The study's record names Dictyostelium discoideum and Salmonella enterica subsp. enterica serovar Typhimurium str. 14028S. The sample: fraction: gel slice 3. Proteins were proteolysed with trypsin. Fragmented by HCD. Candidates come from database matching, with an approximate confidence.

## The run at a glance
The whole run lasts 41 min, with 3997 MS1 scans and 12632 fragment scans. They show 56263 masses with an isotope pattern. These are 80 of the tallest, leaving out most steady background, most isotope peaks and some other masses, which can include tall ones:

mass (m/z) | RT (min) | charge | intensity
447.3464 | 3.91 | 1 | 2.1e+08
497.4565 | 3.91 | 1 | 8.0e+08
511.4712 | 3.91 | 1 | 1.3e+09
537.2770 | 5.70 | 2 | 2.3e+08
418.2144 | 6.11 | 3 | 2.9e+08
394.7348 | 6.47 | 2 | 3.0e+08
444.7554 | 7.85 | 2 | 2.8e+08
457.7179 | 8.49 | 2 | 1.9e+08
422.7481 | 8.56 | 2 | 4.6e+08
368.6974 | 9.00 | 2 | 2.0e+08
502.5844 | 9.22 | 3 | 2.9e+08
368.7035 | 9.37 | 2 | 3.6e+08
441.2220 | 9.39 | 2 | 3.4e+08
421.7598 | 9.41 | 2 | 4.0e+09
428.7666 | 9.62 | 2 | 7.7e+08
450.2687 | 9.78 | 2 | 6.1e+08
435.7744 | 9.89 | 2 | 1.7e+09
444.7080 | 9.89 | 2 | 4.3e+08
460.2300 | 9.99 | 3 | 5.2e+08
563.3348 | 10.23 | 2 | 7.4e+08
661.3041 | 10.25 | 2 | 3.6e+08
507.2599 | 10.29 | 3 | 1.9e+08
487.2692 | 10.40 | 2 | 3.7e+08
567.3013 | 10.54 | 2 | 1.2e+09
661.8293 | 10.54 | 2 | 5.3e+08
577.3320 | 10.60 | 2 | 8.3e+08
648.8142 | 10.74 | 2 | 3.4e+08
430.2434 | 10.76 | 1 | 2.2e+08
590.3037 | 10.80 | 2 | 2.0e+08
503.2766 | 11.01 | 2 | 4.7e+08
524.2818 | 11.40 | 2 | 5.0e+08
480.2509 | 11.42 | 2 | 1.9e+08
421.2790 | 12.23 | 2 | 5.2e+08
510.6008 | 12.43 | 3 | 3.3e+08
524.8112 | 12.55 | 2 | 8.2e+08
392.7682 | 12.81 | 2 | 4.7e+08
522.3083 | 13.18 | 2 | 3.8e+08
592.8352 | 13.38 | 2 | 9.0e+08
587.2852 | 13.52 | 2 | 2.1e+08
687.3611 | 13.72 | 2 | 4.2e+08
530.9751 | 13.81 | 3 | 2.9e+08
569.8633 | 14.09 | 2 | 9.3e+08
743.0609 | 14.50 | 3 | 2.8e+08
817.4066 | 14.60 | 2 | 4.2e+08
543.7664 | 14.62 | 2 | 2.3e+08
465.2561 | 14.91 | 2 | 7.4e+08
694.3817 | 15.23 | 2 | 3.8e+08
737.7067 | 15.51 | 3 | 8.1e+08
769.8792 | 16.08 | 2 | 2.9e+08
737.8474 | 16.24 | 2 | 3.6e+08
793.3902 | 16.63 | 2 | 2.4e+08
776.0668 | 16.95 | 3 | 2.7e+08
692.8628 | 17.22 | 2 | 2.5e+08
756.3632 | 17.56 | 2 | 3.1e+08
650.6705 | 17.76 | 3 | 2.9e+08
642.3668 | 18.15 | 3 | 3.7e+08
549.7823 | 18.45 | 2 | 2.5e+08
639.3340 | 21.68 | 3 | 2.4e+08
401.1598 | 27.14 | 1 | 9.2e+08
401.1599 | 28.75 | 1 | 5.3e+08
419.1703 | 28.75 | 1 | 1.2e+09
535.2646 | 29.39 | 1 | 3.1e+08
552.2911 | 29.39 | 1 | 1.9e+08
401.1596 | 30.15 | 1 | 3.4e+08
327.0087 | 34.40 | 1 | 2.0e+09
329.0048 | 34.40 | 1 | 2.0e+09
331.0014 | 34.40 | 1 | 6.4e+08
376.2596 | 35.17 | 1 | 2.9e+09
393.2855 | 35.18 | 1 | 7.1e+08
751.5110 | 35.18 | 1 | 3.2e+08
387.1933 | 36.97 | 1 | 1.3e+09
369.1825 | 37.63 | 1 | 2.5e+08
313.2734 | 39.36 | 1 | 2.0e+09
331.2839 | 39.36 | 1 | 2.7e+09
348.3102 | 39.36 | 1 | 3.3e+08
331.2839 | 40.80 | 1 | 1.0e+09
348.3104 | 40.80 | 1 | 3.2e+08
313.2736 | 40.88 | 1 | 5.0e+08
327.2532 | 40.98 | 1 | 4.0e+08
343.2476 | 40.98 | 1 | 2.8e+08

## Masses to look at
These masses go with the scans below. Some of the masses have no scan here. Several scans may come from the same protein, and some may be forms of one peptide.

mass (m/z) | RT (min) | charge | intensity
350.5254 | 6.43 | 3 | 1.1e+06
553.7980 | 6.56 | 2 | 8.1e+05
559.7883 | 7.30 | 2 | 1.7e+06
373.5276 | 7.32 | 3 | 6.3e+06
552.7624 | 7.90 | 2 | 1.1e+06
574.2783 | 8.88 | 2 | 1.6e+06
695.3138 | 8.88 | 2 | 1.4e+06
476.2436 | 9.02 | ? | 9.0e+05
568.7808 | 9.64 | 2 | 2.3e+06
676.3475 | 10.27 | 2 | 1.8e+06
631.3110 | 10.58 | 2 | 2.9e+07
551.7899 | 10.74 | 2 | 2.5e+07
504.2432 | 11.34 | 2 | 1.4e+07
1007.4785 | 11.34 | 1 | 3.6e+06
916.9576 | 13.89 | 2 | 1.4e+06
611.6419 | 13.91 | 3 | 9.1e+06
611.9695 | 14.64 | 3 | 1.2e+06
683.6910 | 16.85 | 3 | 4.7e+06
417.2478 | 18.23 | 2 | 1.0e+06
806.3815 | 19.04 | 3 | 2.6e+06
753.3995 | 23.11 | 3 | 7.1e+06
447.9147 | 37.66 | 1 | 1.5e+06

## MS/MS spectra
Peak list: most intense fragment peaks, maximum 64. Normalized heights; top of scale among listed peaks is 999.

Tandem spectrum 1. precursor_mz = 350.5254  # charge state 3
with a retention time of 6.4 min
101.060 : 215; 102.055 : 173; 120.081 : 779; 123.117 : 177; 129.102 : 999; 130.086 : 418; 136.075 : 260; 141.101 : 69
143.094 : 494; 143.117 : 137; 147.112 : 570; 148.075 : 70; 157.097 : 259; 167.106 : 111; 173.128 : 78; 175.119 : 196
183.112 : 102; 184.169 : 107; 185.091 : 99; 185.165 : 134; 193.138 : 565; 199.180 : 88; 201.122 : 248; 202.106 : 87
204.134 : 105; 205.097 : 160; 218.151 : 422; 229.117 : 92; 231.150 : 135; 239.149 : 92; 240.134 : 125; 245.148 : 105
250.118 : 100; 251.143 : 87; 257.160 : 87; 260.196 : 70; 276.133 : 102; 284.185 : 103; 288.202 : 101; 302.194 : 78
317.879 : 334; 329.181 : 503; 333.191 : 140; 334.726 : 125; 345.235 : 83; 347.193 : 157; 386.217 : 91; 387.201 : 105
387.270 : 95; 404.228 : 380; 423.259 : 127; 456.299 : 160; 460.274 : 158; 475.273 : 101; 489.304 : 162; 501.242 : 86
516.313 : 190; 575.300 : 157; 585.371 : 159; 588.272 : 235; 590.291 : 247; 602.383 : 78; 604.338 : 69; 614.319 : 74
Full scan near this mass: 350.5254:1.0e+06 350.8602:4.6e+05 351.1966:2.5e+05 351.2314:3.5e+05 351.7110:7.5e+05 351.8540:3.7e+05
Matched peaks: 147.112 (y1) | 218.151 (y2) | 347.193 (y3) | 460.274 (y4) | 575.300 (y5) | 257.160 (b2) | 404.228 (b3) | 590.291 (b5) | 129.102 (y1-H2O) | 130.086 (y1-NH3) | 201.122 (y2-NH3) | 329.181 (y3-H2O) | 239.149 (b2-H2O) | 240.134 (b2-NH3) | 120.081 (b2-H2O++) | 386.217 (b3-H2O) | 387.201 (b3-NH3) | 102.055 (imm(E))
What it could be:
1. KQFADLEAK	confident, 99%
From: Myosin-2 heavy chain (mhcA, P08799)

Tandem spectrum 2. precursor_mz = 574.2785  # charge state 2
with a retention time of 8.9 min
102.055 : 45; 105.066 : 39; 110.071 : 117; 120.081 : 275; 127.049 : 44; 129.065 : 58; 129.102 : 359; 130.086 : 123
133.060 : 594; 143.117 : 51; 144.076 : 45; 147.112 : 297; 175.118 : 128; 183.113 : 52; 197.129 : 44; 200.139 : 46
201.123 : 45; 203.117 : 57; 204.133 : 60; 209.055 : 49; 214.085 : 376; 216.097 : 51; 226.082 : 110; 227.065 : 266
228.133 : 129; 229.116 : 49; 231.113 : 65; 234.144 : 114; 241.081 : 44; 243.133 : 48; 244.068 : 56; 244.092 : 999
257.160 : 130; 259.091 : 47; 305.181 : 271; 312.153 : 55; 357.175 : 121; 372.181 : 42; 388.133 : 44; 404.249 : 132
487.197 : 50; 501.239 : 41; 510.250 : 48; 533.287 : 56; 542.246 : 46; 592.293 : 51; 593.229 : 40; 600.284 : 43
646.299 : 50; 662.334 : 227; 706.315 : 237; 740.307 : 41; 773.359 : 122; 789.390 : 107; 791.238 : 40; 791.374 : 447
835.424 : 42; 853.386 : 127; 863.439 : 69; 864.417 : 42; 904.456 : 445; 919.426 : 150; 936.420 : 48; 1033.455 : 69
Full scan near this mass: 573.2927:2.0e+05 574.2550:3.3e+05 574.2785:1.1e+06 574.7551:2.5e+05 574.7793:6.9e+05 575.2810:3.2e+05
Matched peaks: 147.112 (y1) | 234.144 (y2) | 305.181 (y3) | 404.249 (y4) | 533.287 (y5) | 662.334 (y6) | 791.374 (y7) | 904.456 (y8) | 244.092 (b2) | 357.175 (b3) | 129.102 (y1-H2O) | 130.086 (y1-NH3) | 773.359 (y7-H2O) | 226.082 (b2-H2O) | 227.065 (b2-NH3) | 216.097 (a2) | 201.123 (int(EV-CO)) | 229.116 (int(EV)) | 241.081 (int(EE-H2O)) | 243.133 (int(IE)) | 259.091 (int(EE)) | 388.133 (int(EEE)) | 102.055 (imm(E))
What it could be:
1. DQIEEEVASK	confident, 99%
From: Myosin-2 heavy chain (mhcA, P08799)

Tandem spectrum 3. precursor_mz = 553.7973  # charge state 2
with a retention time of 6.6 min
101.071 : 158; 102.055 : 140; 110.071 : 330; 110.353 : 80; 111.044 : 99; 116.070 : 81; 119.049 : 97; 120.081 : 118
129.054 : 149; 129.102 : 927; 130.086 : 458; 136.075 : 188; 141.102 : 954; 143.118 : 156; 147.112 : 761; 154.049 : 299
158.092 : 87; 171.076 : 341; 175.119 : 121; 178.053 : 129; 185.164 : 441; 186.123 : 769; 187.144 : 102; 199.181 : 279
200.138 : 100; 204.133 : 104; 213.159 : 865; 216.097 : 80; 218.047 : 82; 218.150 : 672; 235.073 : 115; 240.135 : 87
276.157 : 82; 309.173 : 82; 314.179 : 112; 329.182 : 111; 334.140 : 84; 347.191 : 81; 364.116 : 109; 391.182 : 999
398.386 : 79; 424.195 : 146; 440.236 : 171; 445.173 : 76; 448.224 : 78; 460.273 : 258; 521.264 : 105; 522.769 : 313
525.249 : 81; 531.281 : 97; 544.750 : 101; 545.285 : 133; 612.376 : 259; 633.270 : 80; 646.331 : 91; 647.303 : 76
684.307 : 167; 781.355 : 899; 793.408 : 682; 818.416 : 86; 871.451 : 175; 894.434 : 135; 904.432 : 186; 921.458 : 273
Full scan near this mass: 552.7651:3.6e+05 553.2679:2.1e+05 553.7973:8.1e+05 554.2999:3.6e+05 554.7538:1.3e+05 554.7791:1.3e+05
Against scan 1, this peptide measures about 57.03 Da heavier. Recurring here: scan 1's y1, y2, y3 and y4. Moved by the same mass: that scan's b2 to 314.179, b5 to 647.303.
Matched peaks: 147.112 (y1) | 218.150 (y2) | 347.191 (y3) | 460.273 (y4) | 646.331 (y6) | 793.408 (y7) | 921.458 (y8) | 186.123 (b1) | 314.179 (b2) | 647.303 (b5) | 129.102 (y1-H2O) | 130.086 (y1-NH3) | 200.138 (y2-H2O) | 329.182 (y3-H2O) | 904.432 (y8-NH3) | 545.285 (parent-NH3++) | 334.140 (int(FAD)) | 101.071 (imm(Q)) | 102.055 (imm(E)) | 120.081 (imm(F))
What it could be:
1. [+57.0215]-KQFADLEAK	likely, 75%
2. K[+57.0215]QFADLEAK	unlikely, 15%
From: Myosin-2 heavy chain (mhcA, P08799)

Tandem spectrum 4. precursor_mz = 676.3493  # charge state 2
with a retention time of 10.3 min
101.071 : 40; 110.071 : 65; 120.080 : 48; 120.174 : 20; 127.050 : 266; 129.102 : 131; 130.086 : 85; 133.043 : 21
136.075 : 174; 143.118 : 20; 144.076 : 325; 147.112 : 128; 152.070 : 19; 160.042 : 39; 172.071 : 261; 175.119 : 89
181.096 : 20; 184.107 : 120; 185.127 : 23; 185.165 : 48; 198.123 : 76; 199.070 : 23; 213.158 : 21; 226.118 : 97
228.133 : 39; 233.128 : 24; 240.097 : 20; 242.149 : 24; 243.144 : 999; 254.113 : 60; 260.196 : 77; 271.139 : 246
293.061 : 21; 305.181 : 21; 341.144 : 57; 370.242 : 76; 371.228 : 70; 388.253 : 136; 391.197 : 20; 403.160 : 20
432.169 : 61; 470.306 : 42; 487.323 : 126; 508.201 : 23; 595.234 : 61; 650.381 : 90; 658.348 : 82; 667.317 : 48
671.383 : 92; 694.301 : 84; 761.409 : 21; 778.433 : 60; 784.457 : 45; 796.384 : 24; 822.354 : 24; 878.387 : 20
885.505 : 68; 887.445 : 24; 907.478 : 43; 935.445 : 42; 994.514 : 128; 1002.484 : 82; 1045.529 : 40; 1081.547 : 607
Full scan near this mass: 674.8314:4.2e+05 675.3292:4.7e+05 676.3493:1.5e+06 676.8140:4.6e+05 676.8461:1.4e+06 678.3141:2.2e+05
Matched peaks: 147.112 (y1) | 260.196 (y2) | 388.253 (y3) | 487.323 (y4) | 650.381 (y5) | 778.433 (y6) | 907.478 (y7) | 994.514 (y8) | 1081.547 (y9) | 172.071 (b1) | 271.139 (b2) | 129.102 (y1-H2O) | 130.086 (y1-NH3) | 370.242 (y3-H2O) | 371.228 (y3-NH3) | 761.409 (y6-NH3) | 254.113 (b2-NH3) | 341.144 (b3-NH3) | 144.076 (a1) | 243.144 (a2) | 228.133 (int(VQ)) | 242.149 (int(QI)) | 391.197 (int(QYV)) | 432.169 (int(SSEQ)) | 508.201 (int(SEQY)) | 101.071 (imm(Q)) | 136.075 (imm(Y))
What it could be:
1. [+57.0215]-NVSSEQYVQIK	probable, 85%
2. another sequence or form	unlikely, 15%
From: Myosin-2 heavy chain (mhcA, P08799)

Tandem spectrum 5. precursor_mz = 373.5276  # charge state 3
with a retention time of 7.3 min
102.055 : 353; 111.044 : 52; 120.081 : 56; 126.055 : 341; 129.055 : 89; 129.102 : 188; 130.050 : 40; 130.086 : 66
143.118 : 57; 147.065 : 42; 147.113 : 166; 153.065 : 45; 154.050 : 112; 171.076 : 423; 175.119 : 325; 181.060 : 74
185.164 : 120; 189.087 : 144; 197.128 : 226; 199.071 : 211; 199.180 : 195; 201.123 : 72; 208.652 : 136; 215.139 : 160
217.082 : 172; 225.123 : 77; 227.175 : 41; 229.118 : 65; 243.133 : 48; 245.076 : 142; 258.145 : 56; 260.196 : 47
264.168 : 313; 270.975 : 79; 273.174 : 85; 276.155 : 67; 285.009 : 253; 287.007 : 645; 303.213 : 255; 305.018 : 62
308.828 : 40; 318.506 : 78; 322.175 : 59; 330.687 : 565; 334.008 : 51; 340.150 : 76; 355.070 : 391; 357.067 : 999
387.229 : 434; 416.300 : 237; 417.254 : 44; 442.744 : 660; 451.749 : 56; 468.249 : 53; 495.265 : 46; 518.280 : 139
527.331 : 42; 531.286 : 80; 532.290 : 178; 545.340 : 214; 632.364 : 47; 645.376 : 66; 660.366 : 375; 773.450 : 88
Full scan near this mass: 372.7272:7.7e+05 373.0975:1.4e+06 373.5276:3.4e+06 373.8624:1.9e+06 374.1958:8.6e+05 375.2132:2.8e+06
Matched peaks: 175.119 (y1) | 303.213 (y2) | 416.300 (y3) | 208.652 (y3++) | 545.340 (y4) | 273.174 (y4++) | 660.366 (y5) | 330.687 (y5++) | 773.450 (y6) | 387.229 (y6++) | 451.749 (y7++) | 495.265 (y8++) | 217.082 (b2) | 527.331 (y4-H2O) | 264.168 (y4-H2O++) | 322.175 (y5-NH3++) | 442.744 (y7-H2O++) | 199.071 (b2-H2O) | 102.055 (a1) | 189.087 (a2) | 201.123 (int(LD-CO)) | 215.139 (int(EL-CO)) | 225.123 (int(EL-H2O)) | 229.118 (int(LD)) | 243.133 (int(EL)) | 245.076 (int(DE))
What it could be:
1. ESELDEIKR	confident, 99%
From: Myosin-2 heavy chain (mhcA, P08799)

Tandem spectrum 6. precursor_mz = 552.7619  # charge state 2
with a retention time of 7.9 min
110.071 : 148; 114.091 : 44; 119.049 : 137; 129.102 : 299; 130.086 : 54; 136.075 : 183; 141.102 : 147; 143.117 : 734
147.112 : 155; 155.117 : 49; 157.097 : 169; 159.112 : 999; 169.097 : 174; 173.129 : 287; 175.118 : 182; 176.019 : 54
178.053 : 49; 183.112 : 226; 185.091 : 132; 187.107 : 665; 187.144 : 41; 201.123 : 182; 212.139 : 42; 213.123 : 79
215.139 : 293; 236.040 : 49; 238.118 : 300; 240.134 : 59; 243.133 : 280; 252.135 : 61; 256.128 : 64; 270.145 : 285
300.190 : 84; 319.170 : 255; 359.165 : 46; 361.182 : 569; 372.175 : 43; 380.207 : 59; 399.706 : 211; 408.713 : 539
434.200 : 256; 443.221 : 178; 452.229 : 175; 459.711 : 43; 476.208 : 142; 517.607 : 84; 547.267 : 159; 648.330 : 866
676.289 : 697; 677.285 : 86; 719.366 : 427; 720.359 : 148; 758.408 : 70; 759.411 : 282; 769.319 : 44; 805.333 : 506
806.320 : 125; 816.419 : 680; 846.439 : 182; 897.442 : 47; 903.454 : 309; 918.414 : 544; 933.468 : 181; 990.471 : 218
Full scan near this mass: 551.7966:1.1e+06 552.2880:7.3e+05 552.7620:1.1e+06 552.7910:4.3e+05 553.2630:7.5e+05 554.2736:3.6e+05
Matched peaks: 175.118 (y1) | 361.182 (y2) | 476.208 (y3) | 676.289 (y5) | 805.333 (y6) | 918.414 (y7) | 459.711 (y7++) | 187.107 (b2) | 300.190 (b3) | 169.097 (b2-H2O) | 159.112 (a2) | 372.175 (int(LEE))
What it could be:
1. SVLEEADE[+57.0215]R	likely, 75%
2. another sequence or form	unlikely, 25%
From: Myosin-2 heavy chain (mhcA, P08799), if the peptide is right

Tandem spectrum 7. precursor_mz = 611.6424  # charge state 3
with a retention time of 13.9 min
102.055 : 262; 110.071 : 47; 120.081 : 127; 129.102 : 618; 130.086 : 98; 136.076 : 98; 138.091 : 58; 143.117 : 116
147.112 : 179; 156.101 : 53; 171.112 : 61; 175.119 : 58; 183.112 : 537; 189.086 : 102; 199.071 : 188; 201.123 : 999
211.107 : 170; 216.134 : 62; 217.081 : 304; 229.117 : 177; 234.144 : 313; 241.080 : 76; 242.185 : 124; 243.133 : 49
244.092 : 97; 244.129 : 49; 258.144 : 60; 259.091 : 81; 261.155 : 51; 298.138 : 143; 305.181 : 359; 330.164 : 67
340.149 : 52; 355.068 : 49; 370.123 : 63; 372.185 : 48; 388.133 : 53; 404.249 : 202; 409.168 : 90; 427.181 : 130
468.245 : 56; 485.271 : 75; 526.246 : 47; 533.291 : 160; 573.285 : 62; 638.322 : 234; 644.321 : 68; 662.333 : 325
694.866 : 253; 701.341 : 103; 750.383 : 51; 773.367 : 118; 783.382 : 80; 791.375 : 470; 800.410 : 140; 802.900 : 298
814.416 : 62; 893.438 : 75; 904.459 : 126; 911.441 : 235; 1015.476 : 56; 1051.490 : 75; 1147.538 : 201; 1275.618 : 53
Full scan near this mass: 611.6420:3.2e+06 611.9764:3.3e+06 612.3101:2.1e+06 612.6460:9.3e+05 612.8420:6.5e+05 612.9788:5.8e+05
Compared with scan 2, the neutral mass is about 685.36 Da heavier. Shared peaks include scan 2's y1, y2, y3, y4, y5, y6, y7 and y8.
Matched peaks: 147.112 (y1) | 234.144 (y2) | 305.181 (y3) | 404.249 (y4) | 533.291 (y5) | 662.333 (y6) | 791.375 (y7) | 904.459 (y8) | 1147.538 (y10) | 638.322 (y11++) | 694.866 (y12++) | 802.900 (y14++) | 229.117 (b2) | 129.102 (y1-H2O) | 130.086 (y1-NH3) | 216.134 (y2-H2O) | 258.144 (y5-H2O++) | 644.321 (y6-H2O) | 773.367 (y7-H2O) | 750.383 (y13-H2O++) | 211.107 (b2-H2O) | 298.138 (b3-H2O) | 427.181 (b4-H2O) | 783.382 (b7-H2O) | 911.441 (b8-H2O) | 102.055 (a1) | 201.123 (a2) | 143.117 (int(VA-CO)) | 171.112 (int(VA)) | 189.086 (int(SE-CO)) | 199.071 (int(SE-H2O)) | 217.081 (int(SE)) | 241.080 (int(EE-H2O)) | 242.185 (int(LK)) | 243.133 (int(EL)) | 244.092 (int(DQ)) | 244.129 (int(KD)) | 259.091 (int(EE)) | 330.164 (int(SEL)) | 370.123 (int(EEE-H2O)) | 372.185 (int(KDQ)) | 388.133 (int(EEE)) | 485.271 (int(LKDQ))
What it could be:
1. EVSELKDQIEEEVASK	confident, 99%
From: Myosin-2 heavy chain (mhcA, P08799)

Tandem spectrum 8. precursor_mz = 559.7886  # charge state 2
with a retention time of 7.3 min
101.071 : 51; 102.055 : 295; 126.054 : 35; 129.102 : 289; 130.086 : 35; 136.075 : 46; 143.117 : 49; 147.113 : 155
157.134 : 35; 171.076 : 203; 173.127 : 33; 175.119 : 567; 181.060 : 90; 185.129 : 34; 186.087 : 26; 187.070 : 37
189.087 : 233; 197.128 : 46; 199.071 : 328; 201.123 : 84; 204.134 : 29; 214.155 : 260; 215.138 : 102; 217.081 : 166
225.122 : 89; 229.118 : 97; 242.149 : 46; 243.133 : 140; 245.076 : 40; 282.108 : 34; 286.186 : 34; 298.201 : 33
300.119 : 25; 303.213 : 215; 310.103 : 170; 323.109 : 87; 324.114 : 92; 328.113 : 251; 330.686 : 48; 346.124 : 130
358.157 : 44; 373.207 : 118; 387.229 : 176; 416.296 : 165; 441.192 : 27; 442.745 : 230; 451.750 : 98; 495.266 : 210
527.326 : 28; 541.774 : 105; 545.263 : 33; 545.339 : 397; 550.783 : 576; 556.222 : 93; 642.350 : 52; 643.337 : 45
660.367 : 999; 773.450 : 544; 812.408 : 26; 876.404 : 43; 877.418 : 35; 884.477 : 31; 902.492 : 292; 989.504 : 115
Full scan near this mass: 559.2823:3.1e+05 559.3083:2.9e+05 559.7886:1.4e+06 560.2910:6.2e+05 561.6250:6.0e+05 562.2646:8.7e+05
Same neutral mass as scan 5, in a different charge state and at about the same time. Recurring here: that scan's y3, y4, y5, y5++, y6, y6++, y7++ and y8++.
Matched peaks: 175.119 (y1) | 303.213 (y2) | 416.296 (y3) | 545.339 (y4) | 660.367 (y5) | 330.686 (y5++) | 773.450 (y6) | 387.229 (y6++) | 902.492 (y7) | 451.750 (y7++) | 495.266 (y8++) | 217.081 (b2) | 346.124 (b3) | 286.186 (y2-NH3) | 527.326 (y4-H2O) | 642.350 (y5-H2O) | 643.337 (y5-NH3) | 884.477 (y7-H2O) | 442.745 (y7-H2O++) | 199.071 (b2-H2O) | 328.113 (b3-H2O) | 556.222 (b5-H2O) | 102.055 (a1) | 189.087 (a2) | 550.783 (parent-H2O++) | 201.123 (int(LD-CO)) | 215.138 (int(EL-CO)) | 225.122 (int(EL-H2O)) | 229.118 (int(LD)) | 243.133 (int(EL)) | 245.076 (int(DE))
What it could be:
1. ESELDEIKR	confident, 99%
From: Myosin-2 heavy chain (mhcA, P08799)

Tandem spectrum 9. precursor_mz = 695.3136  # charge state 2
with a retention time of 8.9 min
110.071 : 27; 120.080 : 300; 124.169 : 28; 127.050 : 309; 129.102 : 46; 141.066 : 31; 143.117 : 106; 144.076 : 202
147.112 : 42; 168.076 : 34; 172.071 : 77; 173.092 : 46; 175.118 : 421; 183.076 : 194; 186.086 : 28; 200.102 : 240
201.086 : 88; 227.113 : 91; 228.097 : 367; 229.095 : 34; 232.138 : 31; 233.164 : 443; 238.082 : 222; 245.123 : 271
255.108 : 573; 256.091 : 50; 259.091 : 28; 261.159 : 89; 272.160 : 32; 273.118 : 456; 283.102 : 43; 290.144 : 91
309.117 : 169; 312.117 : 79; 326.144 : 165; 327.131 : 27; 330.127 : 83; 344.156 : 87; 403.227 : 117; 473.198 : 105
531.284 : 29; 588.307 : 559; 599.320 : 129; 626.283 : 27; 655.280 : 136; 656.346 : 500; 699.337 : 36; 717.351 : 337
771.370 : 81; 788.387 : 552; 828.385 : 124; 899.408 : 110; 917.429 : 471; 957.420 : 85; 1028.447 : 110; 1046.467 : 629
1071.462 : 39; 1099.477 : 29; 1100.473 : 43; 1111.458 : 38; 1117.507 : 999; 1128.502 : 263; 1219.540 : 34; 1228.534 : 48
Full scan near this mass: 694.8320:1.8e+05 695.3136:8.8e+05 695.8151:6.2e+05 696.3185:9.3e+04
Matched peaks: 175.118 (y1) | 290.144 (y2) | 403.227 (y3) | 531.284 (y4) | 588.307 (y5) | 717.351 (y6) | 788.387 (y7) | 917.429 (y8) | 1046.467 (y9) | 1117.507 (y10) | 172.071 (b1) | 273.118 (b2) | 344.156 (b3) | 473.198 (b4) | 1100.473 (b10) | 699.337 (y6-H2O) | 255.108 (b2-H2O) | 256.091 (b2-NH3) | 326.144 (b3-H2O) | 327.131 (b3-NH3) | 144.076 (a1) | 245.123 (a2) | 173.092 (int(TA)) | 183.076 (int(AE-H2O)) | 186.086 (int(GQ)) | 201.086 (int(AE)) | 259.091 (int(EE)) | 312.117 (int(AEE-H2O)) | 330.127 (int(AEE))
What it could be:
1. [+57.0215]-NTAEEAEGQLDR	probable, 85%
2. another sequence or form	unlikely, 15%
From: Myosin-2 heavy chain (mhcA, P08799)

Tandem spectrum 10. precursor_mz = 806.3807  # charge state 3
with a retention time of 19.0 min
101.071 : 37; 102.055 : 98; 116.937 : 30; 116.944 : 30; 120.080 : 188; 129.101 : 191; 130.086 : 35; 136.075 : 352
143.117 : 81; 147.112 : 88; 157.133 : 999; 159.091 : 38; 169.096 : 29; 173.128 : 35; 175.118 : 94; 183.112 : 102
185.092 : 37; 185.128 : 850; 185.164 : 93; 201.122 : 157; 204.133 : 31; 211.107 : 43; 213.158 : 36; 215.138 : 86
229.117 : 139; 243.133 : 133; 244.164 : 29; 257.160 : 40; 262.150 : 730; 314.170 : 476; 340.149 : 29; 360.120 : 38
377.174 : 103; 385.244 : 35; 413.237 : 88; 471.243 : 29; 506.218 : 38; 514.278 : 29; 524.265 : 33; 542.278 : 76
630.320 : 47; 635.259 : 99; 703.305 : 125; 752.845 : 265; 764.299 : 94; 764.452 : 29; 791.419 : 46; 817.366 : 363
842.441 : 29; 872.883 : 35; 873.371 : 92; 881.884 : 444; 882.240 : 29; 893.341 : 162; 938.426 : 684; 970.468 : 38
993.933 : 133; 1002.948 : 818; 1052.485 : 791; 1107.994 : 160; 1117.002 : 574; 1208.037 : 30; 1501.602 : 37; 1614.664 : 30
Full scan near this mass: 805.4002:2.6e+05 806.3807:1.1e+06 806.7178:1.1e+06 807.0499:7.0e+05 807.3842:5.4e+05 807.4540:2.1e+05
Matched peaks: 175.118 (y1) | 262.150 (y2) | 377.174 (y3) | 506.218 (y4) | 635.259 (y5) | 764.299 (y6) | 893.341 (y7) | 703.305 (y11++) | 752.845 (y12++) | 817.366 (y13++) | 881.884 (y14++) | 938.426 (y15++) | 1002.948 (y16++) | 1052.485 (y17++) | 1117.002 (y18++) | 185.128 (b2) | 314.170 (b3) | 413.237 (b4) | 542.278 (b5) | 872.883 (y14-H2O++) | 873.371 (y14-NH3++) | 993.933 (y16-H2O++) | 1107.994 (y18-H2O++) | 524.265 (b5-H2O) | 157.133 (a2) | 385.244 (a4) | 201.122 (int(EV-CO)) | 211.107 (int(EV-H2O)) | 215.138 (int(LE-CO)) | 229.117 (int(EV)) | 243.133 (int(LE)) | 471.243 (int(LEVE)) | 101.071 (imm(Q)) | 102.055 (imm(E))
What it could be:
1. ALEVELEEVRDQLEEEEDSR	confident, 99%
From: Myosin-2 heavy chain (mhcA, P08799)

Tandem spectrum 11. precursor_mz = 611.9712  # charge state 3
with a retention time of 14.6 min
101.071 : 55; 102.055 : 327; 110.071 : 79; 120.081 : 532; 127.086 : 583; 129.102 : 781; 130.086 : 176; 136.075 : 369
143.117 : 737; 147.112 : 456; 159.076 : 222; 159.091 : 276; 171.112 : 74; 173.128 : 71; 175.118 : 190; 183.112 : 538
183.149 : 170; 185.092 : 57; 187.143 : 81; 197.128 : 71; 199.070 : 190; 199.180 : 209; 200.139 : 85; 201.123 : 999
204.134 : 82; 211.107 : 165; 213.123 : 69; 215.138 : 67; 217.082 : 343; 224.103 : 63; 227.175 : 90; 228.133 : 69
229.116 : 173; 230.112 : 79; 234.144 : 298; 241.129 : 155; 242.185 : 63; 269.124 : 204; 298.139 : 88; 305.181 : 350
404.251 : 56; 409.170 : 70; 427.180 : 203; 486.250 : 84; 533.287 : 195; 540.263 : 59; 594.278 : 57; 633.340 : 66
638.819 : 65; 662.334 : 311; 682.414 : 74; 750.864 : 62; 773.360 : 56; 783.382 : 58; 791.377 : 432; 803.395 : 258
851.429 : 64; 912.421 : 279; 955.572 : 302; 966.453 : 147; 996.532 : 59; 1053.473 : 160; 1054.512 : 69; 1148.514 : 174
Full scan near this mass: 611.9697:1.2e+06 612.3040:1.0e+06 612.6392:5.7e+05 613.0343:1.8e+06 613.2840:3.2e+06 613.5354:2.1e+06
Against scan 7, the neutral mass is about 0.99 Da heavier. The peaks in common include scan 7's b2, y1, y2, y3, y4, y5, y6 and y7. Moved by the same mass, divided by the ion's charge: scan 7's y10 to 1148.514, y11++ to 638.819, y14++ to 803.395.
Matched peaks: 147.112 (y1) | 234.144 (y2) | 305.181 (y3) | 404.251 (y4) | 533.287 (y5) | 662.334 (y6) | 791.377 (y7) | 1148.514 (y10) | 638.819 (y11++) | 803.395 (y14++) | 229.116 (b2) | 129.102 (y1-H2O) | 130.086 (y1-NH3) | 773.360 (y7-H2O) | 750.864 (y13-H2O++) | 211.107 (b2-H2O) | 298.139 (b3-H2O) | 427.180 (b4-H2O) | 540.263 (b5-H2O) | 783.382 (b7-H2O) | 912.421 (b8-H2O) | 102.055 (a1) | 201.123 (a2) | 143.117 (int(VA-CO)) | 159.076 (int(AS)) | 171.112 (int(VA)) | 199.070 (int(SE-H2O)) | 217.082 (int(SE)) | 242.185 (int(LK))
What it could be:
1. EVSELKDQ[+0.9840]IEEEVASK	confident, 98%
From: Myosin-2 heavy chain (mhcA, P08799)

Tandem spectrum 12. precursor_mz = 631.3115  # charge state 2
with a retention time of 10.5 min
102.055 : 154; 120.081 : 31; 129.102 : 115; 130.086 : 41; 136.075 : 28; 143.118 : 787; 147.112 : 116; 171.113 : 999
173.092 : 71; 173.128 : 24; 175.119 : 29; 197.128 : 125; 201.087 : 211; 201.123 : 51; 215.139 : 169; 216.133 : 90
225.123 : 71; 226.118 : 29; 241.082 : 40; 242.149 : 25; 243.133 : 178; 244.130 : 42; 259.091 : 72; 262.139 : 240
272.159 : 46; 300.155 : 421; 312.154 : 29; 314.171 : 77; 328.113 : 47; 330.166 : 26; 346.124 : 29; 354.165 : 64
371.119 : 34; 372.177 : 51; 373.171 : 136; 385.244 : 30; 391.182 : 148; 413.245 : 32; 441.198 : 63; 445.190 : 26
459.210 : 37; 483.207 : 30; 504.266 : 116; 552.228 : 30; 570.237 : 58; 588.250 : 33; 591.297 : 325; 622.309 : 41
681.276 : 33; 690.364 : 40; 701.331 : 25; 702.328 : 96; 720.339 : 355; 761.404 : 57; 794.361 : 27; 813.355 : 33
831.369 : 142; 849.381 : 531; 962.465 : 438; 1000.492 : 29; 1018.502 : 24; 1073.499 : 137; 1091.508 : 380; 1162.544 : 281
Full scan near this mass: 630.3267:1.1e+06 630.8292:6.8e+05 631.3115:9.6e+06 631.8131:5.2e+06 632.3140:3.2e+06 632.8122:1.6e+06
Matched peaks: 147.112 (y1) | 262.139 (y2) | 391.182 (y3) | 504.266 (y4) | 591.297 (y5) | 720.339 (y6) | 849.381 (y7) | 962.465 (y8) | 1091.508 (y9) | 1162.544 (y10) | 171.113 (b2) | 300.155 (b3) | 129.102 (y1-H2O) | 130.086 (y1-NH3) | 244.130 (y2-H2O) | 373.171 (y3-H2O) | 702.328 (y6-H2O) | 831.369 (y7-H2O) | 1073.499 (y9-H2O) | 143.118 (a2) | 272.159 (a3) | 622.309 (parent-H2O++) | 173.092 (int(AE-CO)) | 173.128 (int(SL-CO)) | 201.087 (int(AE)) | 201.123 (int(SL)) | 215.139 (int(EL-CO)) | 225.123 (int(EL-H2O)) | 241.082 (int(EE-H2O)) | 243.133 (int(EL)) | 259.091 (int(EE)) | 312.154 (int(ESL-H2O)) | 314.171 (int(AEL)) | 328.113 (int(EES-H2O)) | 330.166 (int(ESL)) | 346.124 (int(EES)) | 354.165 (int(ELE-H2O)) | 372.177 (int(ELE)) | 445.190 (int(SLED)) | 459.210 (int(LEES)) | 102.055 (imm(E))
What it could be:
1. VAELEESLEDK	confident, 99%
From: Myosin-2 heavy chain (mhcA, P08799)

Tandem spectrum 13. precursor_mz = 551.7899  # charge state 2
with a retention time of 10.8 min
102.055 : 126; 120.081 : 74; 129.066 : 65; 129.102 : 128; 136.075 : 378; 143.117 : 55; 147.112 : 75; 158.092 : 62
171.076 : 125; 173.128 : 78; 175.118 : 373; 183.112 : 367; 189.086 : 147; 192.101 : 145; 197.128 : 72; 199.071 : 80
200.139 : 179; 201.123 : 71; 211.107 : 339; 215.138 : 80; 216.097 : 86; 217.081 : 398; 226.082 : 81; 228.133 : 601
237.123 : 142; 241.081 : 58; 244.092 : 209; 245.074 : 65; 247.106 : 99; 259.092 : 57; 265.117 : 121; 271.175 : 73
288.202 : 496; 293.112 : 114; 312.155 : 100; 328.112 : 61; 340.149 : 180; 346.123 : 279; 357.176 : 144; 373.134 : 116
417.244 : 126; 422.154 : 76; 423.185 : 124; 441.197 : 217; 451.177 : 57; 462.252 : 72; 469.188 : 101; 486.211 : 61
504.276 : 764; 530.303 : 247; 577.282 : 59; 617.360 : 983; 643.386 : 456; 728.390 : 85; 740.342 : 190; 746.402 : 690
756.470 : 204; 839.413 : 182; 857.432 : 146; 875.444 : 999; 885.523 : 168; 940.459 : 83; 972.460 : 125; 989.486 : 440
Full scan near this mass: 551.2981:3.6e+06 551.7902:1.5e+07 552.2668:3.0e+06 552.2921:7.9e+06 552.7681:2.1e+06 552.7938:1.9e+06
Matched peaks: 175.118 (y1) | 288.202 (y2) | 417.244 (y3) | 504.276 (y4) | 617.360 (y5) | 746.402 (y6) | 875.444 (y7) | 989.486 (y8) | 228.133 (b2) | 357.176 (b3) | 158.092 (y1-NH3) | 271.175 (y2-NH3) | 728.390 (y6-H2O) | 857.432 (y7-H2O) | 972.460 (y8-NH3) | 211.107 (b2-NH3) | 340.149 (b3-NH3) | 469.188 (b4-NH3) | 200.139 (a2) | 173.128 (int(LS-CO)) | 183.112 (int(LS-H2O)) | 189.086 (int(SE-CO)) | 199.071 (int(SE-H2O)) | 201.123 (int(LS)) | 216.097 (int(NE-CO)) | 217.081 (int(SE)) | 226.082 (int(NE-H2O)) | 241.081 (int(EE-H2O)) | 244.092 (int(NE)) | 259.092 (int(EE)) | 373.134 (int(NEE)) | 102.055 (imm(E))
What it could be:
1. LNEELSELR	confident, 99%
From: Myosin-2 heavy chain (mhcA, P08799)
Probable second peptide in the scan: YTVYDSLDK (2+, m/z 552.27): 147.112 (y1) | 265.117 (b2) | 462.252 (y4) | 577.282 (y5) | 740.342 (y6) | 839.413 (y7) | 940.459 (y8)

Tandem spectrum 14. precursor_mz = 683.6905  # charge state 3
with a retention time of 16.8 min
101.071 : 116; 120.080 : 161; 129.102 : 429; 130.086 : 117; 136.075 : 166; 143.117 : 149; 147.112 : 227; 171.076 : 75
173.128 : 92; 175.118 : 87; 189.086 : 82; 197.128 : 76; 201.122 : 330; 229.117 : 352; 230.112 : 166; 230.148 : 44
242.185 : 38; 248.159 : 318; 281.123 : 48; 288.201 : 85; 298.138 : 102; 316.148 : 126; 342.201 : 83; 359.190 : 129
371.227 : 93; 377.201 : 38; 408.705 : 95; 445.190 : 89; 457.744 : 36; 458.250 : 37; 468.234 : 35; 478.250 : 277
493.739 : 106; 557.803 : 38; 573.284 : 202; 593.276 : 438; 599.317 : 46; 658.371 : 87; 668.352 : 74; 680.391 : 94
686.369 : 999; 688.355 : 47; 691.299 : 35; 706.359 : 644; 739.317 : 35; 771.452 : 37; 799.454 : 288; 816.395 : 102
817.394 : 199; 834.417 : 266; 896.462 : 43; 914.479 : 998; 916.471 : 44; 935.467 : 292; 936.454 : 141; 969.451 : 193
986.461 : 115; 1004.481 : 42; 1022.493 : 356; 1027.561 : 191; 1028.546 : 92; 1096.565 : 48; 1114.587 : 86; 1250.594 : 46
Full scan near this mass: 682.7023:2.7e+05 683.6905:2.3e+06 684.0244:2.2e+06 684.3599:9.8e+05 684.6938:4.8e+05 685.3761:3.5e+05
Matched peaks: 147.112 (y1) | 248.159 (y2) | 377.201 (y3) | 478.250 (y4) | 593.276 (y5) | 706.359 (y6) | 834.417 (y7) | 935.467 (y8) | 468.234 (y8++) | 1022.493 (y9) | 1250.594 (y11) | 242.185 (b2) | 371.227 (b3) | 573.284 (b5) | 686.369 (b6) | 799.454 (b7) | 914.479 (b8) | 457.744 (b8++) | 1027.561 (b9) | 1114.587 (b10) | 557.803 (b10++) | 129.102 (y1-H2O) | 130.086 (y1-NH3) | 230.148 (y2-H2O) | 359.190 (y3-H2O) | 688.355 (y6-H2O) | 817.394 (y7-NH3) | 408.705 (y7-H2O++) | 1004.481 (y9-H2O) | 668.352 (b6-H2O) | 896.462 (b8-H2O) | 599.317 (b11-H2O++) | 658.371 (a6) | 171.076 (int(ST-H2O)) | 173.128 (int(LS-CO)) | 189.086 (int(ST)) | 201.122 (int(LS)) | 229.117 (int(DI)) | 230.112 (int(TQ)) | 298.138 (int(SDI-H2O)) | 316.148 (int(SDI)) | 342.201 (int(DII)) | 445.190 (int(LESD)) | 101.071 (imm(Q)) | 458.250 (b8++ isotope)
What it could be:
1. KLESDIIDLSTQLDTETK	confident, 99%
From: Myosin-2 heavy chain (mhcA, P08799)

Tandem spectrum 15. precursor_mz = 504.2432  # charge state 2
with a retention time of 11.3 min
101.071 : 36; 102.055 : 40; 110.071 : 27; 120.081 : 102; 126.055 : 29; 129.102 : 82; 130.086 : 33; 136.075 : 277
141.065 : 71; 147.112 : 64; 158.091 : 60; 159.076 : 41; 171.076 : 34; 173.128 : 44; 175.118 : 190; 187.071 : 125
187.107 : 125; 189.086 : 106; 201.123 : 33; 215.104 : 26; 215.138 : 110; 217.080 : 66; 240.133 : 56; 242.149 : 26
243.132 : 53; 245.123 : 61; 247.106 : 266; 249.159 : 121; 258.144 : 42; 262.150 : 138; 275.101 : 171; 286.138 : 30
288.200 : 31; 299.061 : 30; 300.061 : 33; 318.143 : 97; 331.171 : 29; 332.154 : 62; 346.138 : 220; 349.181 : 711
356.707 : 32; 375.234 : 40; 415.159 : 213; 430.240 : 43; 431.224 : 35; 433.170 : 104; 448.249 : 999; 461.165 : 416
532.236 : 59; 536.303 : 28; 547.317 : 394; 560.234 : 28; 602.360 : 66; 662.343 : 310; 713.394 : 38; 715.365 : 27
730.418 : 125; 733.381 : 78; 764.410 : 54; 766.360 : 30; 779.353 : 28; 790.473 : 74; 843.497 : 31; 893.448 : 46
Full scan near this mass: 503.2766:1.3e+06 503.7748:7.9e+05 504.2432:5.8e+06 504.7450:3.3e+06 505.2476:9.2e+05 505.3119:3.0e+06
Matched peaks: 175.118 (y1) | 262.150 (y2) | 349.181 (y3) | 448.249 (y4) | 547.317 (y5) | 662.343 (y6) | 733.381 (y7) | 275.101 (b2) | 346.138 (b3) | 461.165 (b4) | 560.234 (b5) | 158.091 (y1-NH3) | 245.123 (y2-NH3) | 331.171 (y3-H2O) | 332.154 (y3-NH3) | 430.240 (y4-H2O) | 431.224 (y4-NH3) | 715.365 (y7-H2O) | 247.106 (a2) | 318.143 (a3) | 433.170 (a4) | 532.236 (a5) | 159.076 (int(AD-CO)) | 187.071 (int(AD)) | 187.107 (int(VS)) | 215.104 (int(DV)) | 286.138 (int(ADV)) | 101.071 (imm(Q)) | 136.075 (imm(Y))
What it could be:
1. [-17.0265]-QYADVVSSR	confident, 99%
From: Myosin-2 heavy chain (mhcA, P08799)

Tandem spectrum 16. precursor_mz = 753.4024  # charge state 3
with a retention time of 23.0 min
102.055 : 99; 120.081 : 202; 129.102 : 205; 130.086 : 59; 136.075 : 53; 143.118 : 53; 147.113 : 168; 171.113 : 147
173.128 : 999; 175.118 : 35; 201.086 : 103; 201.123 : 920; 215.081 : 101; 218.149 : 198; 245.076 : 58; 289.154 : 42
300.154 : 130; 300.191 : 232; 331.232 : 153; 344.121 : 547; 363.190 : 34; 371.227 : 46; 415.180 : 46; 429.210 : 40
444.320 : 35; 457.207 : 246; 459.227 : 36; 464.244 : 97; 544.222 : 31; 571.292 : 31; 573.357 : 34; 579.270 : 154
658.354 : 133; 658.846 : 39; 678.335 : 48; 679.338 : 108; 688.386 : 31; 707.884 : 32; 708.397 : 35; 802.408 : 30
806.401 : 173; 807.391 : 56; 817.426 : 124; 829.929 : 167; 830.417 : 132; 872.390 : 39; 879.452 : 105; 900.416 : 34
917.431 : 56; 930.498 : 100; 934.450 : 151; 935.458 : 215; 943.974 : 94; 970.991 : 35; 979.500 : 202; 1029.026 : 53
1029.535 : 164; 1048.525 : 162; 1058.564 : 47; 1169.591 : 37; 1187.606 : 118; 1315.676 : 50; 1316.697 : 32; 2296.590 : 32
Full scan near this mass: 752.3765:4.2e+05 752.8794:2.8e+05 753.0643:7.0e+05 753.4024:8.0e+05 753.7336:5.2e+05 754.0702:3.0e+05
Matched peaks: 147.113 (y1) | 218.149 (y2) | 331.232 (y3) | 444.320 (y4) | 573.357 (y5) | 688.386 (y6) | 817.426 (y7) | 930.498 (y8) | 1058.564 (y9) | 1187.606 (y10) | 658.354 (y11++) | 707.884 (y12++) | 829.929 (y14++) | 879.452 (y15++) | 943.974 (y16++) | 979.500 (y17++) | 1029.026 (y18++) | 201.123 (b2) | 300.191 (b3) | 371.227 (b4) | 129.102 (y1-H2O) | 130.086 (y1-NH3) | 1169.591 (y10-H2O) | 935.458 (y16-NH3++) | 970.991 (y17-NH3++) | 173.128 (a2) | 143.118 (int(VA-CO)) | 171.113 (int(VA)) | 201.086 (int(AE)) | 245.076 (int(DE)) | 300.154 (int(VAE)) | 415.180 (int(AEVD)) | 102.055 (imm(E)) | 1029.535 (y18++ isotope)
What it could be:
1. SLVAEVDEVKEQLEDEILAK with an M+1 precursor	confident, 99%
From: Myosin-2 heavy chain (mhcA, P08799)

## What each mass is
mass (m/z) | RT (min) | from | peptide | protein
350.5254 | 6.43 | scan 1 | KQFADLEAK | mhcA
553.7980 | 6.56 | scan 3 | [+57.0215]-KQFADLEAK (site uncertain) | mhcA
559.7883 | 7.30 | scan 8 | ESELDEIKR | mhcA
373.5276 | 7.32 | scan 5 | ESELDEIKR | mhcA
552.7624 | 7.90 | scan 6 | SVLEEADE[+57.0215]R (uncertain) | mhcA, if the peptide is right
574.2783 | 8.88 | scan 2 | DQIEEEVASK | mhcA
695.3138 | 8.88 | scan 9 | [+57.0215]-NTAEEAEGQLDR | mhcA
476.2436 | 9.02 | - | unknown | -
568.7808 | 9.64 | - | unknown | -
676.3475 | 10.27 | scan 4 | [+57.0215]-NVSSEQYVQIK | mhcA
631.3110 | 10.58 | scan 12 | VAELEESLEDK | mhcA
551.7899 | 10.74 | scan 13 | LNEELSELR | mhcA
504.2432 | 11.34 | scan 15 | [-17.0265]-QYADVVSSR | mhcA
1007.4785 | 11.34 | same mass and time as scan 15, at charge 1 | [-17.0265]-QYADVVSSR | mhcA
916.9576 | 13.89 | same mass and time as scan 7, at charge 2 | EVSELKDQIEEEVASK | mhcA
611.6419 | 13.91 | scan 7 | EVSELKDQIEEEVASK | mhcA
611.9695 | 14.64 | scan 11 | EVSELKDQ[+0.9840]IEEEVASK | mhcA
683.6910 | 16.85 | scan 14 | KLESDIIDLSTQLDTETK | mhcA
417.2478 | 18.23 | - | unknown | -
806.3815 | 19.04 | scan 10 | ALEVELEEVRDQLEEEEDSR | mhcA
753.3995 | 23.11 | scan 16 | SLVAEVDEVKEQLEDEILAK with an M+1 precursor | mhcA
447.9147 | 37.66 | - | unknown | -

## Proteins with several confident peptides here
- Scans 1, 2, 3, 4, 5, 7, 8, 9, 10, 11, 12, 13, 14, 15 and 16: 12 peptides of Myosin-2 heavy chain (mhcA, P08799). These scans cover residues 1319-1334, 1345-1362, 1381-1392, 1444-1454, 1456-1464, 1516-1526, 1568-1576, 1593-1610, 1675-1694 and 1703-1722 of its 2116 residues. Scan 6 may belong here too.